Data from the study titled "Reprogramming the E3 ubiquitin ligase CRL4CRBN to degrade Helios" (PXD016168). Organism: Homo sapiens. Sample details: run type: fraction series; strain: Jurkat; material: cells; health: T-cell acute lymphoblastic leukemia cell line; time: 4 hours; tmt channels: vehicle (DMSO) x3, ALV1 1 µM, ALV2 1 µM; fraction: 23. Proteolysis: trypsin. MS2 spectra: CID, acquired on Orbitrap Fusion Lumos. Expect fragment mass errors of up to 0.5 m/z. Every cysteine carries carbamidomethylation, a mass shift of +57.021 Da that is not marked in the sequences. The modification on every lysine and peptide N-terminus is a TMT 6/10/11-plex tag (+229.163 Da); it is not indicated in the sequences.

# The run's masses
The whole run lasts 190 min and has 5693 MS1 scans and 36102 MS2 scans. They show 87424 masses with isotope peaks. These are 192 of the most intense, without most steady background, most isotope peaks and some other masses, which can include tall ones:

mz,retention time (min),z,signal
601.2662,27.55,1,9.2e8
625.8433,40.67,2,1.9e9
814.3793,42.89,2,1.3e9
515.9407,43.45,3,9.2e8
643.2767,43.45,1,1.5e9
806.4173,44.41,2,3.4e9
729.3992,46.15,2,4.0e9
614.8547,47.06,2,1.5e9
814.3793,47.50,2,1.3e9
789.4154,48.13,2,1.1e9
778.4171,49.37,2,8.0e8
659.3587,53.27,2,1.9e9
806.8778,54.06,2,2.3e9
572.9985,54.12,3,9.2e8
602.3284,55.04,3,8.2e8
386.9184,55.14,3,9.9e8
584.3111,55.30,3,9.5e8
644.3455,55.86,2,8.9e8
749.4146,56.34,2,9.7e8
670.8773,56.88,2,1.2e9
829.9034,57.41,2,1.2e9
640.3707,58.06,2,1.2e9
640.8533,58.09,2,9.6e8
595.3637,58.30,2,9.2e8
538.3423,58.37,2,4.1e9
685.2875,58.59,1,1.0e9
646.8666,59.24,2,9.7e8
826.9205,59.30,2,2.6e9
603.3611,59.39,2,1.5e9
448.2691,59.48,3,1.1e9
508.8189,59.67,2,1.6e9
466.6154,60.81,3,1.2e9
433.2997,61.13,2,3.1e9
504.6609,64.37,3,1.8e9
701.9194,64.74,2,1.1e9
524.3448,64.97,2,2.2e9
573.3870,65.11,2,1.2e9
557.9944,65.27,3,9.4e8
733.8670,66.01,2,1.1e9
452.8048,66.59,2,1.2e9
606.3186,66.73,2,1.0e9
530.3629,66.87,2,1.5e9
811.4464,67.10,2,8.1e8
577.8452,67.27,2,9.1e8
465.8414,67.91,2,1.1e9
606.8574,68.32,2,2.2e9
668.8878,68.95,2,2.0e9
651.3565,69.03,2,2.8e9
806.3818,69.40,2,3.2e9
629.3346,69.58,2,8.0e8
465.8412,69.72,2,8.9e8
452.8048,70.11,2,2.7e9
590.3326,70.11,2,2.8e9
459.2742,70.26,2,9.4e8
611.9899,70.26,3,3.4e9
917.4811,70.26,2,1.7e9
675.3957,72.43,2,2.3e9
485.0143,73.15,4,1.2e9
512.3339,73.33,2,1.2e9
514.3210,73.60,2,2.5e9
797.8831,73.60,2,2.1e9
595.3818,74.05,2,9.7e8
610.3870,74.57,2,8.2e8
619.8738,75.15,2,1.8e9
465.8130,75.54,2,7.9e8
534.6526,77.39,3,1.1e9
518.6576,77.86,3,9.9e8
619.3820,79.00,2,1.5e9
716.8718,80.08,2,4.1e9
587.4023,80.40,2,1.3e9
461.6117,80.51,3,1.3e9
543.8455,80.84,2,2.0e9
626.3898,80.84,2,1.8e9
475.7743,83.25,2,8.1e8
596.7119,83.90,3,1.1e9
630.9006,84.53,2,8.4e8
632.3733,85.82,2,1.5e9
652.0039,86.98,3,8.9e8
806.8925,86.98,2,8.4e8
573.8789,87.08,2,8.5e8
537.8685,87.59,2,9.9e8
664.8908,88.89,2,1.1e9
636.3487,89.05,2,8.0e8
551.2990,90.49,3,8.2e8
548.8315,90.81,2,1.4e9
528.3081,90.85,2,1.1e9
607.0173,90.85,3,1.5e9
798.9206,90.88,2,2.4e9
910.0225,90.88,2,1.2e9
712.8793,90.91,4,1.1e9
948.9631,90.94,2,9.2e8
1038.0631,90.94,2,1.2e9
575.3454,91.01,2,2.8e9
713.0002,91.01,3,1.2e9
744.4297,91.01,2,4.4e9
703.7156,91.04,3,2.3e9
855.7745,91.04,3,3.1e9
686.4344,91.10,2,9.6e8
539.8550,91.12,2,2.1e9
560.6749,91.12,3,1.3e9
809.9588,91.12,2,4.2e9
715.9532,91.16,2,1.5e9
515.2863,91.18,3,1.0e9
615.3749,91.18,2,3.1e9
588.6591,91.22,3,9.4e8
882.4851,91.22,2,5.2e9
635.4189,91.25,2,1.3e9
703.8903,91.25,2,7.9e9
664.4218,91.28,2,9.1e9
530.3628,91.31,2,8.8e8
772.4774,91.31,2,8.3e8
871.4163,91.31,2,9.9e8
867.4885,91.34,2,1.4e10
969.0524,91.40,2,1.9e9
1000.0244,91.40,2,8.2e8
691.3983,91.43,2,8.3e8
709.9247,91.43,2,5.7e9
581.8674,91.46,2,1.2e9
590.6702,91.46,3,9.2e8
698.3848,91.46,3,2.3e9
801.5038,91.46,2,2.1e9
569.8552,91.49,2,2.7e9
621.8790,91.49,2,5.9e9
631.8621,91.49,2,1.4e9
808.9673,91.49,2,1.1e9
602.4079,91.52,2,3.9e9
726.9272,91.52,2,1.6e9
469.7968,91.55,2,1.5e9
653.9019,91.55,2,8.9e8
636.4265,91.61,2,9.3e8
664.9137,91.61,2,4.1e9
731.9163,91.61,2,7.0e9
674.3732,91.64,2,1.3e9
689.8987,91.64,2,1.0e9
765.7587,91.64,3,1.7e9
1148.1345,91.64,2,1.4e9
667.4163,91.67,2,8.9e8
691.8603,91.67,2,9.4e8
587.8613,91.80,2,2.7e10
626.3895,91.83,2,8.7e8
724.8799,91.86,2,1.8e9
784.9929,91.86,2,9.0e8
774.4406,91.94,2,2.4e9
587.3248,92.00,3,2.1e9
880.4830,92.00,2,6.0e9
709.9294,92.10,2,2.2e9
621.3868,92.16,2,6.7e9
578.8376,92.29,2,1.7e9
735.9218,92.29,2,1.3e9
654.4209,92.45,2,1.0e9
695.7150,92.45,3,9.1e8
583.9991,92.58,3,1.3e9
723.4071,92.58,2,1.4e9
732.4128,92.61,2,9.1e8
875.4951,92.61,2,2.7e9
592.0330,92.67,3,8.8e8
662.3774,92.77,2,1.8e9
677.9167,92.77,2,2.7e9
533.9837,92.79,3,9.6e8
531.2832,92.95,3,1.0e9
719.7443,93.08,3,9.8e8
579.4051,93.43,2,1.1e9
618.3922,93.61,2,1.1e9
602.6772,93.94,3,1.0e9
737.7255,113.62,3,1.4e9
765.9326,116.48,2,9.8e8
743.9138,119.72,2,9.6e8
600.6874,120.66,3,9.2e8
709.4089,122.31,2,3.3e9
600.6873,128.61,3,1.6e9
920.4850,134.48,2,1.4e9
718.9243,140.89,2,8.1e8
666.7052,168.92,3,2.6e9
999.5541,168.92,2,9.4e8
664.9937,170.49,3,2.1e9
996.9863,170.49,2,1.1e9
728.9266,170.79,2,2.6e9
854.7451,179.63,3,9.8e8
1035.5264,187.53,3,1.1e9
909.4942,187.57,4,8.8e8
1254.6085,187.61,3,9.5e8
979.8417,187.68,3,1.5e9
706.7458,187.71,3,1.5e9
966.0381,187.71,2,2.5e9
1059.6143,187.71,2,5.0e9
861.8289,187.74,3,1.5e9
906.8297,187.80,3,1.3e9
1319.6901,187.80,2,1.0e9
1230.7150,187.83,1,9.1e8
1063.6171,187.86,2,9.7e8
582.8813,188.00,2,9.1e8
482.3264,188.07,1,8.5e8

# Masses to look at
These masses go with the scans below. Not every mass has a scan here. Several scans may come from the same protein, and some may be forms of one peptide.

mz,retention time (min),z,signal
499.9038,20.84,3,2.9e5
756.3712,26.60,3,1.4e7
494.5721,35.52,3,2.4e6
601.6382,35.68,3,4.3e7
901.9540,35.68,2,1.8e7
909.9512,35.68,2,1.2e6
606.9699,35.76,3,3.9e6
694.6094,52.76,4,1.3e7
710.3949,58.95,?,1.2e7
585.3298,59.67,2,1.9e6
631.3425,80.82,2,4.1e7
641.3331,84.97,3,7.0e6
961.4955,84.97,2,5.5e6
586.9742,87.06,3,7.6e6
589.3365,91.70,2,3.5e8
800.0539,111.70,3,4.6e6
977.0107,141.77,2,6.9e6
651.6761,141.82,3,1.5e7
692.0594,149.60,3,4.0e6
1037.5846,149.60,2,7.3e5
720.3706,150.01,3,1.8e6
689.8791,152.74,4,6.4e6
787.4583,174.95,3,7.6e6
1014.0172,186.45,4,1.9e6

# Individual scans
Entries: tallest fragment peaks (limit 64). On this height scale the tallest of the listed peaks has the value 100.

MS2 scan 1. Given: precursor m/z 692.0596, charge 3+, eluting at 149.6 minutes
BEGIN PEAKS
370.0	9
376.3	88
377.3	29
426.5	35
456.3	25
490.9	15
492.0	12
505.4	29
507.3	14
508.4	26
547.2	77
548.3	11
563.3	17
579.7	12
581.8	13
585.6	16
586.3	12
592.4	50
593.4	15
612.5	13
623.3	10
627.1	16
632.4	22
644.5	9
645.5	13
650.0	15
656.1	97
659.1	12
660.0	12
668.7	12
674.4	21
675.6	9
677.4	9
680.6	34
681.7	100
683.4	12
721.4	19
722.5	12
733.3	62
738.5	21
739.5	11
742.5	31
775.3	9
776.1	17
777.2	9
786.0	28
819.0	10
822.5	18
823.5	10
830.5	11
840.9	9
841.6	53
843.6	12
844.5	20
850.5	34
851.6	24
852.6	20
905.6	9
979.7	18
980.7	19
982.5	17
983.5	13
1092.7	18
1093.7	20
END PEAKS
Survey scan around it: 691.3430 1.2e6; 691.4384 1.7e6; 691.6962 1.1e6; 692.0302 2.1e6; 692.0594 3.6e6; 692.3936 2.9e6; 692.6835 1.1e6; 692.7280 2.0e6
Candidates, best first:
1. LIPNAIQICTESEK: 0.99
Protein: Protein Aster-A (GRAMD1A, Q96CP6)
Fragment ions: 376.3 [y1] | 377.3 [y1 isotope] | 426.5 [b6++] | 456.3 [b2] | 505.4 [y2] | 547.2 [b8++] | 592.4 [y3] | 593.4 [y3 isotope] | 612.5 [y8++] | 627.1 [b9++] | 677.4 [b10++] | 721.4 [y4] | 738.5 [b5] | 739.5 [b5 isotope] | 822.5 [y5] | 823.5 [y5 isotope] | 979.7 [b7] | 982.5 [y6] | 983.5 [y6 isotope] | 1092.7 [b8]

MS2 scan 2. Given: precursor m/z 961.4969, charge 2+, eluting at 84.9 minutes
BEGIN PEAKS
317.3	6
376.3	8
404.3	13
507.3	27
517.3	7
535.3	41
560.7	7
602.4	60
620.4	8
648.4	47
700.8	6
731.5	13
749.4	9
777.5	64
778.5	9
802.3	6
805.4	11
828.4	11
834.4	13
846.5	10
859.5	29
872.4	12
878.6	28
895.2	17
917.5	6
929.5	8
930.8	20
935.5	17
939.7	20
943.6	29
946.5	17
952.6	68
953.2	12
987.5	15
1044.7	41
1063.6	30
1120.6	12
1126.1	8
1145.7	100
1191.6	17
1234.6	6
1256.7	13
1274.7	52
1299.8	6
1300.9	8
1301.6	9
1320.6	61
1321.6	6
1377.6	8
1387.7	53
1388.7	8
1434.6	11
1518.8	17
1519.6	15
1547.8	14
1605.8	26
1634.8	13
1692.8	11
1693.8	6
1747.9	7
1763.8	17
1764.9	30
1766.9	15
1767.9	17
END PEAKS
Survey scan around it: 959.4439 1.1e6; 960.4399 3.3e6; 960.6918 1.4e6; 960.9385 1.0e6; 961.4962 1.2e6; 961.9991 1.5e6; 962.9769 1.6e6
Candidates, best first:
1. SSMIETGQGAEGGLSLR: 0.99
Protein: Regulator of G-protein signaling 3 (RGS3, P49796)
Fragment ions: 317.3 [b1] | 376.3 [a2] | 404.3 [b2] | 507.3 [a3] | 517.3 [b3-H2O] | 535.3 [b3] | 602.4 [y6] | 620.4 [a4] | 648.4 [b4] | 731.5 [y7] | 749.4 [a5] | 777.5 [b5] | 778.5 [b5 isotope] | 859.5 [y9] | 878.6 [b6] | 917.5 [b7-H2O] | 935.5 [b7] | 952.6 [parent-H2O++] | 987.5 [y10] | 1044.7 [y11] | 1063.6 [b8] | 1120.6 [b9] | 1145.7 [y12] | 1191.6 [b10] | 1256.7 [y13-H2O] | 1274.7 [y13] | 1320.6 [b11] | 1321.6 [b11 isotope] | 1377.6 [b12] | 1387.7 [y14] | 1388.7 [y14 isotope] | 1434.6 [b13] | 1518.8 [y15] | 1519.6 [y15 isotope] | 1547.8 [b14] | 1605.8 [y16] | 1634.8 [b15] | 1747.9 [b16]

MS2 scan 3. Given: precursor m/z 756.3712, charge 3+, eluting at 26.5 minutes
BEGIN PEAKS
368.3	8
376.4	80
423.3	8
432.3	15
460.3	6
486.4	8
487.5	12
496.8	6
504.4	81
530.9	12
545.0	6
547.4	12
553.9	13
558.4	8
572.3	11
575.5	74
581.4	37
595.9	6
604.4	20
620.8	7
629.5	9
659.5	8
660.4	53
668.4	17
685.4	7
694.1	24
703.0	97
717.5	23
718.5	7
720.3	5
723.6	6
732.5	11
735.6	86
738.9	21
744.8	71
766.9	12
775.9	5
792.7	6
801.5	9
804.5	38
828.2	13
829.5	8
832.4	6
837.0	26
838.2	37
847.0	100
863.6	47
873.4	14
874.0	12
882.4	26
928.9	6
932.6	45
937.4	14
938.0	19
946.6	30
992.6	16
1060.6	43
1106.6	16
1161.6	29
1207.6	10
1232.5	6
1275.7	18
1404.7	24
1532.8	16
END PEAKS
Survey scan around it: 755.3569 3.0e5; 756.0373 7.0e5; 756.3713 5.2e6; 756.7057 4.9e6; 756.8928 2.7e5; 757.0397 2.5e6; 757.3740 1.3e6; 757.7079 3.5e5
Candidates, best first:
1. DDSLGSQQTNEQCAQK: 0.99
Protein: Nuclear autoantigen Sp-100 (SP100, P23497)
Fragment ions: 368.3 [y4++] | 376.4 [y1] | 432.3 [a2 or y5++] | 460.3 [b2] | 486.4 [y2-H2O] | 487.5 [y2-NH3] | 496.8 [y6++] | 504.4 [y2] | 530.9 [b8++] | 547.4 [b3] | 553.9 [y7++] | 558.4 [y3-NH3] | 572.3 [b9-H2O++] | 575.5 [y3] | 581.4 [b9++] | 604.4 [y8++] | 629.5 [b10-H2O++] | 659.5 [y9-H2O++] | 660.4 [b4] | 668.4 [y9++] | 694.1 [b11-H2O++] | 703.0 [b11++] | 717.5 [b5] | 723.6 [y10-H2O++] | 732.5 [y10++] | 735.6 [y4] | 775.9 [y11++] | 804.5 [b6 or y12++] | 838.2 [b13-H2O++] | 847.0 [b13++] | 863.6 [y5] | 873.4 [b14-H2O++] | 882.4 [b14++] | 932.6 [b7] | 946.6 [b15++] | 992.6 [y6] | 1060.6 [b8] | 1106.6 [y7] | 1161.6 [b9] | 1207.6 [y8] | 1275.7 [b10] | 1404.7 [b11] | 1532.8 [b12]

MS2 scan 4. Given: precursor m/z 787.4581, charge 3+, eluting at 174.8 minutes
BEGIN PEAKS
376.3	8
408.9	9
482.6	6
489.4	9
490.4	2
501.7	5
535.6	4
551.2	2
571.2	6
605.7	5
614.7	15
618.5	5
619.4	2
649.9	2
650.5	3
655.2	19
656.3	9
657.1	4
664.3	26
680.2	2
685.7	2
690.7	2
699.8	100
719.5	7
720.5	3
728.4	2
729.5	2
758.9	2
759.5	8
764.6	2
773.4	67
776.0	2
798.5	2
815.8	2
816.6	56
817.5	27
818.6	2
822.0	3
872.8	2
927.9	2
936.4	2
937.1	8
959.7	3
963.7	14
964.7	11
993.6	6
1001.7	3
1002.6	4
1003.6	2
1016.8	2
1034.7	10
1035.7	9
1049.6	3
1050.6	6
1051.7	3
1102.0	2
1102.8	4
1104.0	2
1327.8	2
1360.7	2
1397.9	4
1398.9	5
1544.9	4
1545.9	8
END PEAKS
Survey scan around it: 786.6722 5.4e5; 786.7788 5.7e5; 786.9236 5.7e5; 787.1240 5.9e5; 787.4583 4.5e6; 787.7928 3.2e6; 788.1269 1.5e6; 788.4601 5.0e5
Candidates, best first:
1. VDRENILASVAFPTEIK: 0.99
Protein: UPF0415 protein C7orf25 (C7orf25, Q9BPX7)
Fragment ions: 376.3 [y1] | 408.9 [y5++] | 489.4 [y2] | 490.4 [y2 isotope] | 614.7 [b9++] | 618.5 [y3] | 619.4 [y3 isotope] | 655.2 [b10-H2O++] | 664.3 [b10++] | 699.8 [b11++] | 719.5 [y4] | 720.5 [y4 isotope] | 759.5 [y12++] | 816.6 [y5] | 817.5 [y5 isotope] | 963.7 [y6] | 1016.8 [y16++] | 1034.7 [y7] | 1397.9 [b11] | 1544.9 [b12]

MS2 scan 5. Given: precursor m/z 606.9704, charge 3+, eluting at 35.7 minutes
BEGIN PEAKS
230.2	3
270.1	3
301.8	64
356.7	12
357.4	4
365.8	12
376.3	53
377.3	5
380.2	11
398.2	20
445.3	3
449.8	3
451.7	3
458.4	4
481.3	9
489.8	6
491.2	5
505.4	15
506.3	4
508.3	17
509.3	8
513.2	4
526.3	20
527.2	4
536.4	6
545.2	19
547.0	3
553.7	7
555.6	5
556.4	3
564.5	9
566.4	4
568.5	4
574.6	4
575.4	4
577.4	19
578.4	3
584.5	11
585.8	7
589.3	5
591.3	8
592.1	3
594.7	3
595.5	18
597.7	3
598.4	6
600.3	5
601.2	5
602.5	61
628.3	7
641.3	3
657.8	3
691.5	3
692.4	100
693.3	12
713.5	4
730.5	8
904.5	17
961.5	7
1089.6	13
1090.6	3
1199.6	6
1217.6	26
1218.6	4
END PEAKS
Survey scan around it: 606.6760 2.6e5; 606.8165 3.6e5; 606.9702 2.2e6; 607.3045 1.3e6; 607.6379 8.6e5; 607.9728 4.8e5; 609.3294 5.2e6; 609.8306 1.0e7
Candidates, best first:
1. M[+15.9949]EADPDGQQPEK: 0.99
Protein: SWI/SNF complex subunit SMARCC1 (SMARCC1, Q92922)
Fragment ions: 301.8 [y3++] | 365.8 [y4++] | 376.3 [y1] | 458.4 [y6++] | 481.3 [b7++] | 505.4 [y2] | 536.4 [b8-H2O++] | 545.2 [b8++] | 564.5 [y8++] | 577.4 [b3] | 578.4 [b3 isotope] | 584.5 [y3-H2O] | 602.5 [y3] | 692.4 [b4] | 693.3 [b4 isotope] | 730.5 [y4] | 904.5 [b6] | 961.5 [b7] | 1089.6 [b8] | 1090.6 [b8 isotope] | 1199.6 [b9-H2O] | 1217.6 [b9] | 1218.6 [b9 isotope]

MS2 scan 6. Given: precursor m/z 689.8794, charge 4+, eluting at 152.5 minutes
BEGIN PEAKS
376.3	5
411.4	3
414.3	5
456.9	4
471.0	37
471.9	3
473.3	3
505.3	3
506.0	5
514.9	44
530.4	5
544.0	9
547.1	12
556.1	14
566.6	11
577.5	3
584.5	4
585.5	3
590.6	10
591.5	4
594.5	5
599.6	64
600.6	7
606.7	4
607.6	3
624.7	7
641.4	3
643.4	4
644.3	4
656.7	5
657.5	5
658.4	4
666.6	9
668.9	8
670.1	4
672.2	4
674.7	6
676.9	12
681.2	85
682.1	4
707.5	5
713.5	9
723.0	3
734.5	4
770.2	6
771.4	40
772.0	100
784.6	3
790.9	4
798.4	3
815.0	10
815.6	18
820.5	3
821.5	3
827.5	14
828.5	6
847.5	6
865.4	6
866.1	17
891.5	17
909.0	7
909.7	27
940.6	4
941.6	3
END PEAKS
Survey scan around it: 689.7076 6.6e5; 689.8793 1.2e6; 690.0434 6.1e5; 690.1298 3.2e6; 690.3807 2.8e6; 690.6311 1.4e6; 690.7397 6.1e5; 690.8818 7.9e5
Candidates, best first:
1. QILENLSTSPLAEPPHFVEHIR: 0.99
Protein: Protein N-terminal asparagine amidohydrolase (NTAN1, Q96AB6)
Fragment ions: 471.0 [b6++ or b2] | 514.9 [y13+++] | 544.0 [y14+++] | 566.6 [y9++ or b3-H2O] | 584.5 [b3] | 666.6 [y11++] | 713.5 [b4 or b11++] | 771.4 [y13++] | 815.0 [y14++] | 827.5 [b5] | 828.5 [b5 isotope] | 940.6 [b6] | 941.6 [b6 isotope]

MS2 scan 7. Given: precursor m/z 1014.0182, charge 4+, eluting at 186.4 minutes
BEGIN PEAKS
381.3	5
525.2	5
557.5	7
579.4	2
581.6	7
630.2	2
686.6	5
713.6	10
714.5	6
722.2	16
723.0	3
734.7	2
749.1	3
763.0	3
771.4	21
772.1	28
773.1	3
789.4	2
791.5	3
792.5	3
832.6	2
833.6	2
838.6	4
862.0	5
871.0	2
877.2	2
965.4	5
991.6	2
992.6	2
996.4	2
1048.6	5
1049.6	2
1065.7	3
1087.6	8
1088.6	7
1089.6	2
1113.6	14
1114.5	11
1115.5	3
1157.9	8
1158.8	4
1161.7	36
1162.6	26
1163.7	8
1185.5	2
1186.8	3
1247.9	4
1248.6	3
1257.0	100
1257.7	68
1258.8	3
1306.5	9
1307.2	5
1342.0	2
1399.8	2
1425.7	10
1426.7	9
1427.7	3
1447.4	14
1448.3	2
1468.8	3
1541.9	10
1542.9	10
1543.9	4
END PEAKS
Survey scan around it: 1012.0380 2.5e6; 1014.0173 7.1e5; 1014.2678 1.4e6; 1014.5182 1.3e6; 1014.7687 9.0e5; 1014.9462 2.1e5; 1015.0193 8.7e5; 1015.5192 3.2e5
Candidates, best first:
1. ENSGSSSIGIPIAVPTPSPPTIGPAAPGSAPGSQYGTM[+15.9949]TR: 0.90
Protein: Isoform 3 of Abl interactor 1 (ABI1, Q8IZP0-3)
Fragment ions: 713.6 [y14++] | 722.2 [b13++] | 771.4 [b14++] | 791.5 [b6] | 991.6 [b8] | 1048.6 [b9] | 1049.6 [b9 isotope] | 1065.7 [y22++] | 1113.6 [y10] | 1114.5 [y10 isotope] | 1157.9 [y24++ or b22-H2O++] | 1161.7 [b10] | 1162.6 [b10 isotope] | 1257.0 [y26++] | 1306.5 [y27++] | 1425.7 [y14] | 1426.7 [y14 isotope] | 1541.9 [b14] | 1542.9 [b14 isotope]

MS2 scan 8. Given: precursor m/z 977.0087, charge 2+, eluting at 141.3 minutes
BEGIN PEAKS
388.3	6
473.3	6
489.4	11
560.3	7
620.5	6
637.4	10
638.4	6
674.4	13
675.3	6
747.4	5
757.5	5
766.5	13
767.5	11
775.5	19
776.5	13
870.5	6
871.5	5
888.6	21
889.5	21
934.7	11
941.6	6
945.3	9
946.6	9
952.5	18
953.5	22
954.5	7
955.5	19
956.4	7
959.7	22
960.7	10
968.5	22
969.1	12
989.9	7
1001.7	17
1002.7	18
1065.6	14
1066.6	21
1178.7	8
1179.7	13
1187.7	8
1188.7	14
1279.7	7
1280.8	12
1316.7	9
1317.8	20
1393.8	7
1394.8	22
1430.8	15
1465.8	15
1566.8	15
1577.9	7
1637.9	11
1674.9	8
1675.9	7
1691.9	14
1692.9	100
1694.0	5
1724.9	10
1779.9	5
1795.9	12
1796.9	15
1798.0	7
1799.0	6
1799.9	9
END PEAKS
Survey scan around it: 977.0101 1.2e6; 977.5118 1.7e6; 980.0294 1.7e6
Candidates, best first:
1. SATANTILGEEIFDSR: 0.99
Protein: GTPase IMAP family member 7 (GIMAP7, Q8NHV1)
Fragment ions: 388.3 [b2] | 489.4 [b3] | 560.3 [b4] | 620.5 [y5-NH3] | 637.4 [y5] | 638.4 [y5 isotope] | 674.4 [b5] | 675.3 [b5 isotope] | 747.4 [a6] | 757.5 [b6-H2O] | 766.5 [y6] | 775.5 [b6] | 870.5 [b7-H2O] | 888.6 [b7] | 952.5 [y8] | 1001.7 [b8] | 1065.6 [y9] | 1178.7 [y10] | 1187.7 [b10] | 1279.7 [y11] | 1316.7 [b11] | 1393.8 [y12] | 1674.9 [b14-NH3] | 1675.9 [b14-NH3 isotope] | 1691.9 [b14]

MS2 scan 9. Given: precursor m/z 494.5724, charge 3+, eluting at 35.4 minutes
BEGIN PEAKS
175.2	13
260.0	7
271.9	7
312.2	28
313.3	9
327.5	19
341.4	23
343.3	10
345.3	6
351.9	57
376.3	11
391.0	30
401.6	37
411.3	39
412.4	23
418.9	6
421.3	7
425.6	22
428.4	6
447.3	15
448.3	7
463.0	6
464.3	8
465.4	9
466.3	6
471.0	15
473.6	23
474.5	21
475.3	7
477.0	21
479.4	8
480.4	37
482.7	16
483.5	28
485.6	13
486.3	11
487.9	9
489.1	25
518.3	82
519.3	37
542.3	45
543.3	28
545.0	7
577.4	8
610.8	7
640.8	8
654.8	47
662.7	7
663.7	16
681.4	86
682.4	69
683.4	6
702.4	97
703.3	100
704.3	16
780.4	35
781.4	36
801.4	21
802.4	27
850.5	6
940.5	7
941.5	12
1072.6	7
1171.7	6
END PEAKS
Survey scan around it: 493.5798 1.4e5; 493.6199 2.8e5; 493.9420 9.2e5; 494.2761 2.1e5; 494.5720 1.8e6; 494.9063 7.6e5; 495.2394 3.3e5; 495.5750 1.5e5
Candidates, best first:
1. GCAYVCMVHR: 0.99
Protein: SR-related and CTD-associated factor 8 (SCAF8, Q9UPN6)
Fragment ions: 175.2 [y1] | 271.9 [y4++] | 312.2 [y2] | 341.4 [b4++] | 351.9 [y5++] | 391.0 [b5++] | 401.6 [y6++] | 411.3 [y3] | 447.3 [b2] | 471.0 [b6++] | 482.7 [y7++] | 518.3 [b3 or y8++] | 542.3 [y4] | 654.8 [b9++] | 681.4 [b4] | 702.4 [y5] | 780.4 [b5] | 801.4 [y6] | 940.5 [b6]

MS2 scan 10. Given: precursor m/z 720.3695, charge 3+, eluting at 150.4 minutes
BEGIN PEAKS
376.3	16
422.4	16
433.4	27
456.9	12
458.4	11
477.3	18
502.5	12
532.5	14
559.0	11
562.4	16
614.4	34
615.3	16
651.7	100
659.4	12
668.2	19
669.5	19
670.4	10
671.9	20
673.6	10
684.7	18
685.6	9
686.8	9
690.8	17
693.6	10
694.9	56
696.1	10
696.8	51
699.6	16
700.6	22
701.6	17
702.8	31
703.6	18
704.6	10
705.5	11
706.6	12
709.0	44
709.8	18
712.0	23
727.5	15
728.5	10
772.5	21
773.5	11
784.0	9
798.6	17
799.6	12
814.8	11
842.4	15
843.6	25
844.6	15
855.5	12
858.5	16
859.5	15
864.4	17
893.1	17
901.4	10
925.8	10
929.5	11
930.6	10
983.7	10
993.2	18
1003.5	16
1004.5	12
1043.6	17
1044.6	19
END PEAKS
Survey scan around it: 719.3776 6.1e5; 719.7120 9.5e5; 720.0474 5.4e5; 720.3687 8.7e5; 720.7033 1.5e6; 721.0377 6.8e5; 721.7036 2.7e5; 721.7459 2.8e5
Candidates, best first:
1. SGTSPLACLNAMLHTNSR: 0.99
Protein: Putative Polycomb group protein ASXL2 (ASXL2, Q76L83)
Fragment ions: 376.3 [y3] | 477.3 [y4] | 559.0 [b9++] | 562.4 [b4] | 614.4 [y5] | 615.3 [y5 isotope] | 651.7 [b11++] | 659.4 [b5] | 727.5 [y6] | 772.5 [b6] | 843.6 [b7] | 844.6 [b7 isotope] | 858.5 [y7] | 929.5 [y8] | 993.2 [b17++] | 1003.5 [b8] | 1004.5 [b8 isotope] | 1043.6 [y9]

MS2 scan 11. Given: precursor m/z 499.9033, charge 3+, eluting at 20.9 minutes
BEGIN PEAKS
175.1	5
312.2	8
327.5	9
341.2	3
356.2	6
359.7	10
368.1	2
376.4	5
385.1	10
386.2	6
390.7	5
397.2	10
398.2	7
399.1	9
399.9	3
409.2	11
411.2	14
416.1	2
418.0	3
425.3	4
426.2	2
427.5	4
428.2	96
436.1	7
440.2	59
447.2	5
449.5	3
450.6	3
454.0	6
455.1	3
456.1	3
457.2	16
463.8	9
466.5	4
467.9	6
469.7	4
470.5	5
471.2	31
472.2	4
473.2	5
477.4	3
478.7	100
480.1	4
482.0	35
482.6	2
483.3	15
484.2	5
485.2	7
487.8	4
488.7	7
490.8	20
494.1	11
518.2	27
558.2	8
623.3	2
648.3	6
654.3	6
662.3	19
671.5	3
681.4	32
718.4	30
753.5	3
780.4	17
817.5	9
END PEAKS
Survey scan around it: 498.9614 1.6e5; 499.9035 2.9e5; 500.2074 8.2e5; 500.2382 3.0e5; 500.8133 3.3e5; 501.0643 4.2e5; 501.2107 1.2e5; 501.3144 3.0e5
Against scan 9, this peptide measures about 15.99 Da heavier. Recurring here: scan 9's b2, b4, b5, b6++, y1, y2 and y3. Shifted by that mass, divided by the ion's charge: that scan's b9++ to 662.3, y4 to 558.2, y5 to 718.4, y5++ to 359.7, y6 to 817.5.
Candidates, best first:
1. GCAYVCM[+15.9949]VHR: 0.99
Protein: SR-related and CTD-associated factor 8 (SCAF8, Q9UPN6)
Fragment ions: 175.1 [y1] | 312.2 [y2] | 359.7 [y5++] | 409.2 [y6++] | 411.2 [y3] | 447.2 [b2] | 471.2 [b6++] | 490.8 [y7++] | 494.1 [parent-H2O+++] | 518.2 [b3] | 558.2 [y4] | 662.3 [b9++] | 681.4 [b4] | 718.4 [y5] | 780.4 [b5] | 817.5 [y6]

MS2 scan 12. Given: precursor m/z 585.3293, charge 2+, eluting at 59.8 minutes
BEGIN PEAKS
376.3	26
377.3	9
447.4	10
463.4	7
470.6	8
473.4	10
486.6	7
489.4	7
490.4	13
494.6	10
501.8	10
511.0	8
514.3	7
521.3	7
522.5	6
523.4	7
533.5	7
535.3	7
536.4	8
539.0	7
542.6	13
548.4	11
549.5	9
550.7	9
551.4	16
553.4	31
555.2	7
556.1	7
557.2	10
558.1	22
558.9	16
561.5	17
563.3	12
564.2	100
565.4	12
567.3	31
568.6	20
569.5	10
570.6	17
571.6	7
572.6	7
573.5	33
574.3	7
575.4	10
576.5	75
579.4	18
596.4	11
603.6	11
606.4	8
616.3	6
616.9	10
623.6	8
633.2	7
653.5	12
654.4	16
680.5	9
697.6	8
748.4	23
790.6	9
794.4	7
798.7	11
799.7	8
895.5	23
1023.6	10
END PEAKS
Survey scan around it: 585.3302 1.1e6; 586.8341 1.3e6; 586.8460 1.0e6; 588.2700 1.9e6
Candidates, best first: not identified

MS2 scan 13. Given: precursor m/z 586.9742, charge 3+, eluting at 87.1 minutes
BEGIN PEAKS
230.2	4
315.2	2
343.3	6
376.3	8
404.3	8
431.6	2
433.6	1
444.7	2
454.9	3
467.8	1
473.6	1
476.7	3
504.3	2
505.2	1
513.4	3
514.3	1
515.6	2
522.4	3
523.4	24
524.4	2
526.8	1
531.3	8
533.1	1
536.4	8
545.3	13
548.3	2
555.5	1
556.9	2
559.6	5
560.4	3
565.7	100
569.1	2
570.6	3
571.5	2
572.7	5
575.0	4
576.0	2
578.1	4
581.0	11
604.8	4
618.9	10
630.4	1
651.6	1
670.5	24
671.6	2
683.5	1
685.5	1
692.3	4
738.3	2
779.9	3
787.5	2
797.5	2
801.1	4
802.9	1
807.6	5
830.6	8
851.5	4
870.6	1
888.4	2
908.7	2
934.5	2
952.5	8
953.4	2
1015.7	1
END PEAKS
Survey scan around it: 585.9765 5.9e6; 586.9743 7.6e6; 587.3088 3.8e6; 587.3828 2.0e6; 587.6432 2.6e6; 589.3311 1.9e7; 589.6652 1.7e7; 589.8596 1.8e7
Candidates, best first:
1. CNM[+15.9949]SLTHFFK: 0.99
Protein: 2',5'-phosphodiesterase 12 (PDE12, Q6L8Q7)
Fragment ions: 376.3 [y1] | 404.3 [y4++] | 454.9 [y5++] | 523.4 [y2] | 524.4 [y2 isotope] | 536.4 [b7-H2O++] | 545.3 [b7++] | 581.0 [parent-H2O+++] | 618.9 [b8++] | 670.5 [y3] | 671.6 [y3 isotope] | 692.3 [b9++] | 807.6 [y4] | 851.5 [b5] | 908.7 [y5] | 934.5 [b6-H2O] | 952.5 [b6] | 953.4 [b6 isotope]

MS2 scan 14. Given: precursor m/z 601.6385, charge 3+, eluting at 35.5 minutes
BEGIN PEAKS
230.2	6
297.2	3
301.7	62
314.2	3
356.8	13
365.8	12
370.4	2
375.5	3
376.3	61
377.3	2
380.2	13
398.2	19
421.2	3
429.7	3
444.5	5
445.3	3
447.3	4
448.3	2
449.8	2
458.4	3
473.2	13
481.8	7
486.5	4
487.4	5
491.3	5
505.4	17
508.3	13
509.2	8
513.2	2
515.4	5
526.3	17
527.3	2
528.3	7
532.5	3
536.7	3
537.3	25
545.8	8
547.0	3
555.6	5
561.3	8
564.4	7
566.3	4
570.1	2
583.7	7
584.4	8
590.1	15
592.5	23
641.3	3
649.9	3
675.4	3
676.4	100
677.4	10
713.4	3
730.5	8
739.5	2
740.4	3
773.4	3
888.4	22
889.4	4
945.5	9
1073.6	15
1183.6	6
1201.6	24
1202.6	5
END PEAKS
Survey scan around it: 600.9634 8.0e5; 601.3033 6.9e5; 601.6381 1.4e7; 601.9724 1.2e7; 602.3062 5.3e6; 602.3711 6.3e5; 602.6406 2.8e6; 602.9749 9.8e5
Compared with scan 5, this peptide measures about 16.00 Da lighter. Recurring here: scan 5's y1, y2, y3++, y4, y4++, y6++ and y8++. Shifted by that mass, divided by the ion's charge: that scan's b3 to 561.3, b4 to 676.4, b6 to 888.4, b7 to 945.5, b7++ to 473.2.
Candidates, best first:
1. MEADPDGQQPEK: 0.99
Protein: SWI/SNF complex subunit SMARCC1 (SMARCC1, Q92922)
Fragment ions: 301.7 [y3++] | 365.8 [y4++] | 376.3 [y1] | 377.3 [y1 isotope] | 458.4 [y6++] | 473.2 [b7++] | 487.4 [y2-H2O] | 505.4 [y2] | 528.3 [b8-H2O++] | 537.3 [b8++] | 561.3 [b3] | 564.4 [y8++] | 584.4 [y3-H2O] | 592.5 [b9-H2O++] | 649.9 [b10++] | 676.4 [b4] | 677.4 [b4 isotope] | 730.5 [y4] | 773.4 [b5] | 888.4 [b6] | 889.4 [b6 isotope] | 945.5 [b7] | 1073.6 [b8] | 1183.6 [b9-H2O] | 1201.6 [b9] | 1202.6 [b9 isotope]

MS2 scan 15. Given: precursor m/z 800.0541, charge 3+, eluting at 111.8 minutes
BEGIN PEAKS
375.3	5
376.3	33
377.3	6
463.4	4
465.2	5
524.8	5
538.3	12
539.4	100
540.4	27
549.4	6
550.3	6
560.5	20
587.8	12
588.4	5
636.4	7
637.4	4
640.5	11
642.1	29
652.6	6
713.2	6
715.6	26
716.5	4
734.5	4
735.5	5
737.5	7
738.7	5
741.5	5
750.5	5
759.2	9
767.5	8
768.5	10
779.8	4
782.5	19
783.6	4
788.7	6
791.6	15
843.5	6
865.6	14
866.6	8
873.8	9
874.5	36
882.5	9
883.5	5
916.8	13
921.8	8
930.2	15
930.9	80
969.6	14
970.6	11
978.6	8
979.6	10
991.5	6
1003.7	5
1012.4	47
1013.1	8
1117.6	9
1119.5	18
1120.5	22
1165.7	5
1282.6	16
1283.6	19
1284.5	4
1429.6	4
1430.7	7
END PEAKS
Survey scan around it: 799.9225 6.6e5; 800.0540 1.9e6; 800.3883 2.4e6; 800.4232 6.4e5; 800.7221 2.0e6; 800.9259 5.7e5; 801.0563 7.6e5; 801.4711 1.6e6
Candidates, best first:
1. MVQCNEGAYFSDDIYK: 0.99
Protein: GTPase IMAP family member 7 (GIMAP7, Q8NHV1)
Fragment ions: 376.3 [y1] | 377.3 [y1 isotope] | 539.4 [y2] | 540.4 [y2 isotope] | 560.5 [b8++ or a3] | 588.4 [b3] | 640.5 [y8++] | 642.1 [b9++] | 715.6 [b10++] | 759.2 [b11++] | 767.5 [y4] | 873.8 [b13++] | 882.5 [y5] | 883.5 [y5 isotope] | 969.6 [y6] | 970.6 [y6 isotope] | 991.5 [b6] | 1012.4 [b15++] | 1119.5 [b8] | 1282.6 [b9] | 1429.6 [b10]

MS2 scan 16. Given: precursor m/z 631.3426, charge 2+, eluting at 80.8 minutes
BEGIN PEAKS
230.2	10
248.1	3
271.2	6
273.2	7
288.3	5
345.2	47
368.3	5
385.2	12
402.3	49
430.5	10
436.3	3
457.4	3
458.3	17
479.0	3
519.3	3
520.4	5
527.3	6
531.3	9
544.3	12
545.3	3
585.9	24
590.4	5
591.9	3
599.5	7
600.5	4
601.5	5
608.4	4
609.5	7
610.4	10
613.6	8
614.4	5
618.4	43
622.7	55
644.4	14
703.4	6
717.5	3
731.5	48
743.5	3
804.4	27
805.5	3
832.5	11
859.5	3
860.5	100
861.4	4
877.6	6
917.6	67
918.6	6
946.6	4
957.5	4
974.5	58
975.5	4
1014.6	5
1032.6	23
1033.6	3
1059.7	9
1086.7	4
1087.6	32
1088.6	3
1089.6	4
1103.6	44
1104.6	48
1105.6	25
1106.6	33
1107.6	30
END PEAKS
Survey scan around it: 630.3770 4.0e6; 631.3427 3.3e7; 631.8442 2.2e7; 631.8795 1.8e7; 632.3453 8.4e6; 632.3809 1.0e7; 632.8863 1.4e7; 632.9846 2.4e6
Candidates, best first:
1. DLCLENLR: 0.99
Protein: Pericentrin (PCNT, O95613)
Fragment ions: 271.2 [y2-NH3] | 288.3 [y2] | 345.2 [b1] | 385.2 [y3-NH3] | 402.3 [y3] | 430.5 [a2] | 458.3 [b2] | 531.3 [y4] | 590.4 [a3] | 618.4 [b3] | 622.7 [parent-H2O++] | 644.4 [y5] | 703.4 [a4] | 731.5 [b4] | 804.4 [y6] | 805.5 [y6 isotope] | 832.5 [a5] | 860.5 [b5] | 861.4 [b5 isotope] | 917.6 [y7] | 918.6 [y7 isotope] | 946.6 [a6] | 957.5 [b6-NH3] | 974.5 [b6] | 975.5 [b6 isotope] | 1059.7 [a7] | 1087.6 [b7] | 1088.6 [b7 isotope]

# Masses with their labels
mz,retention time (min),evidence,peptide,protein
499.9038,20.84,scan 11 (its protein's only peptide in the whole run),GCAYVCM[+15.9949]VHR,SCAF8 (rests on one peptide)
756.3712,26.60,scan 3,DDSLGSQQTNEQCAQK,SP100
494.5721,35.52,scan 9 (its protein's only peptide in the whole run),GCAYVCMVHR,SCAF8 (rests on one peptide)
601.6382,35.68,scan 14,MEADPDGQQPEK,SMARCC1
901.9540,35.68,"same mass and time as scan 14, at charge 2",MEADPDGQQPEK,SMARCC1
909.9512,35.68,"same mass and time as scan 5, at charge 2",M[+15.9949]EADPDGQQPEK,SMARCC1
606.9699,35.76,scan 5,M[+15.9949]EADPDGQQPEK,SMARCC1
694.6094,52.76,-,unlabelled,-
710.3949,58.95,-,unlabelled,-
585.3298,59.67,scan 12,unlabelled,-
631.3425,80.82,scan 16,DLCLENLR,PCNT
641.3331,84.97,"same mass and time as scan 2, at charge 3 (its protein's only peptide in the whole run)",SSMIETGQGAEGGLSLR,RGS3 (rests on one peptide)
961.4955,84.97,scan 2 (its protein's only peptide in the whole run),SSMIETGQGAEGGLSLR,RGS3 (rests on one peptide)
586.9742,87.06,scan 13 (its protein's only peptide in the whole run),CNM[+15.9949]SLTHFFK,PDE12 (rests on one peptide)
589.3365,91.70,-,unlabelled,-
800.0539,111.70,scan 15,MVQCNEGAYFSDDIYK,GIMAP7
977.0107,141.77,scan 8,SATANTILGEEIFDSR,GIMAP7
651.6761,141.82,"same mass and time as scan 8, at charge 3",SATANTILGEEIFDSR,GIMAP7
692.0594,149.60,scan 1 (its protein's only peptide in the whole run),LIPNAIQICTESEK,GRAMD1A (rests on one peptide)
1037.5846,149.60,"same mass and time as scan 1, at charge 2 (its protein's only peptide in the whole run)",LIPNAIQICTESEK,GRAMD1A (rests on one peptide)
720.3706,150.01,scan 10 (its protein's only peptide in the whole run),SGTSPLACLNAMLHTNSR,ASXL2 (rests on one peptide)
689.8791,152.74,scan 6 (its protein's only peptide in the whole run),QILENLSTSPLAEPPHFVEHIR,NTAN1 (rests on one peptide)
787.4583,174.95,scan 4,VDRENILASVAFPTEIK,C7orf25
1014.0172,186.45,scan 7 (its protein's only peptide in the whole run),ENSGSSSIGIPIAVPTPSPPTIGPAAPGSAPGSQYGTM[+15.9949]TR,ABI1 (rests on one peptide)

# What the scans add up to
- Scans 8 and 15: 2 peptides of GTPase IMAP family member 7 (GIMAP7, Q8NHV1). These scans cover residues 22-37 and 192-207 of its 300 residues.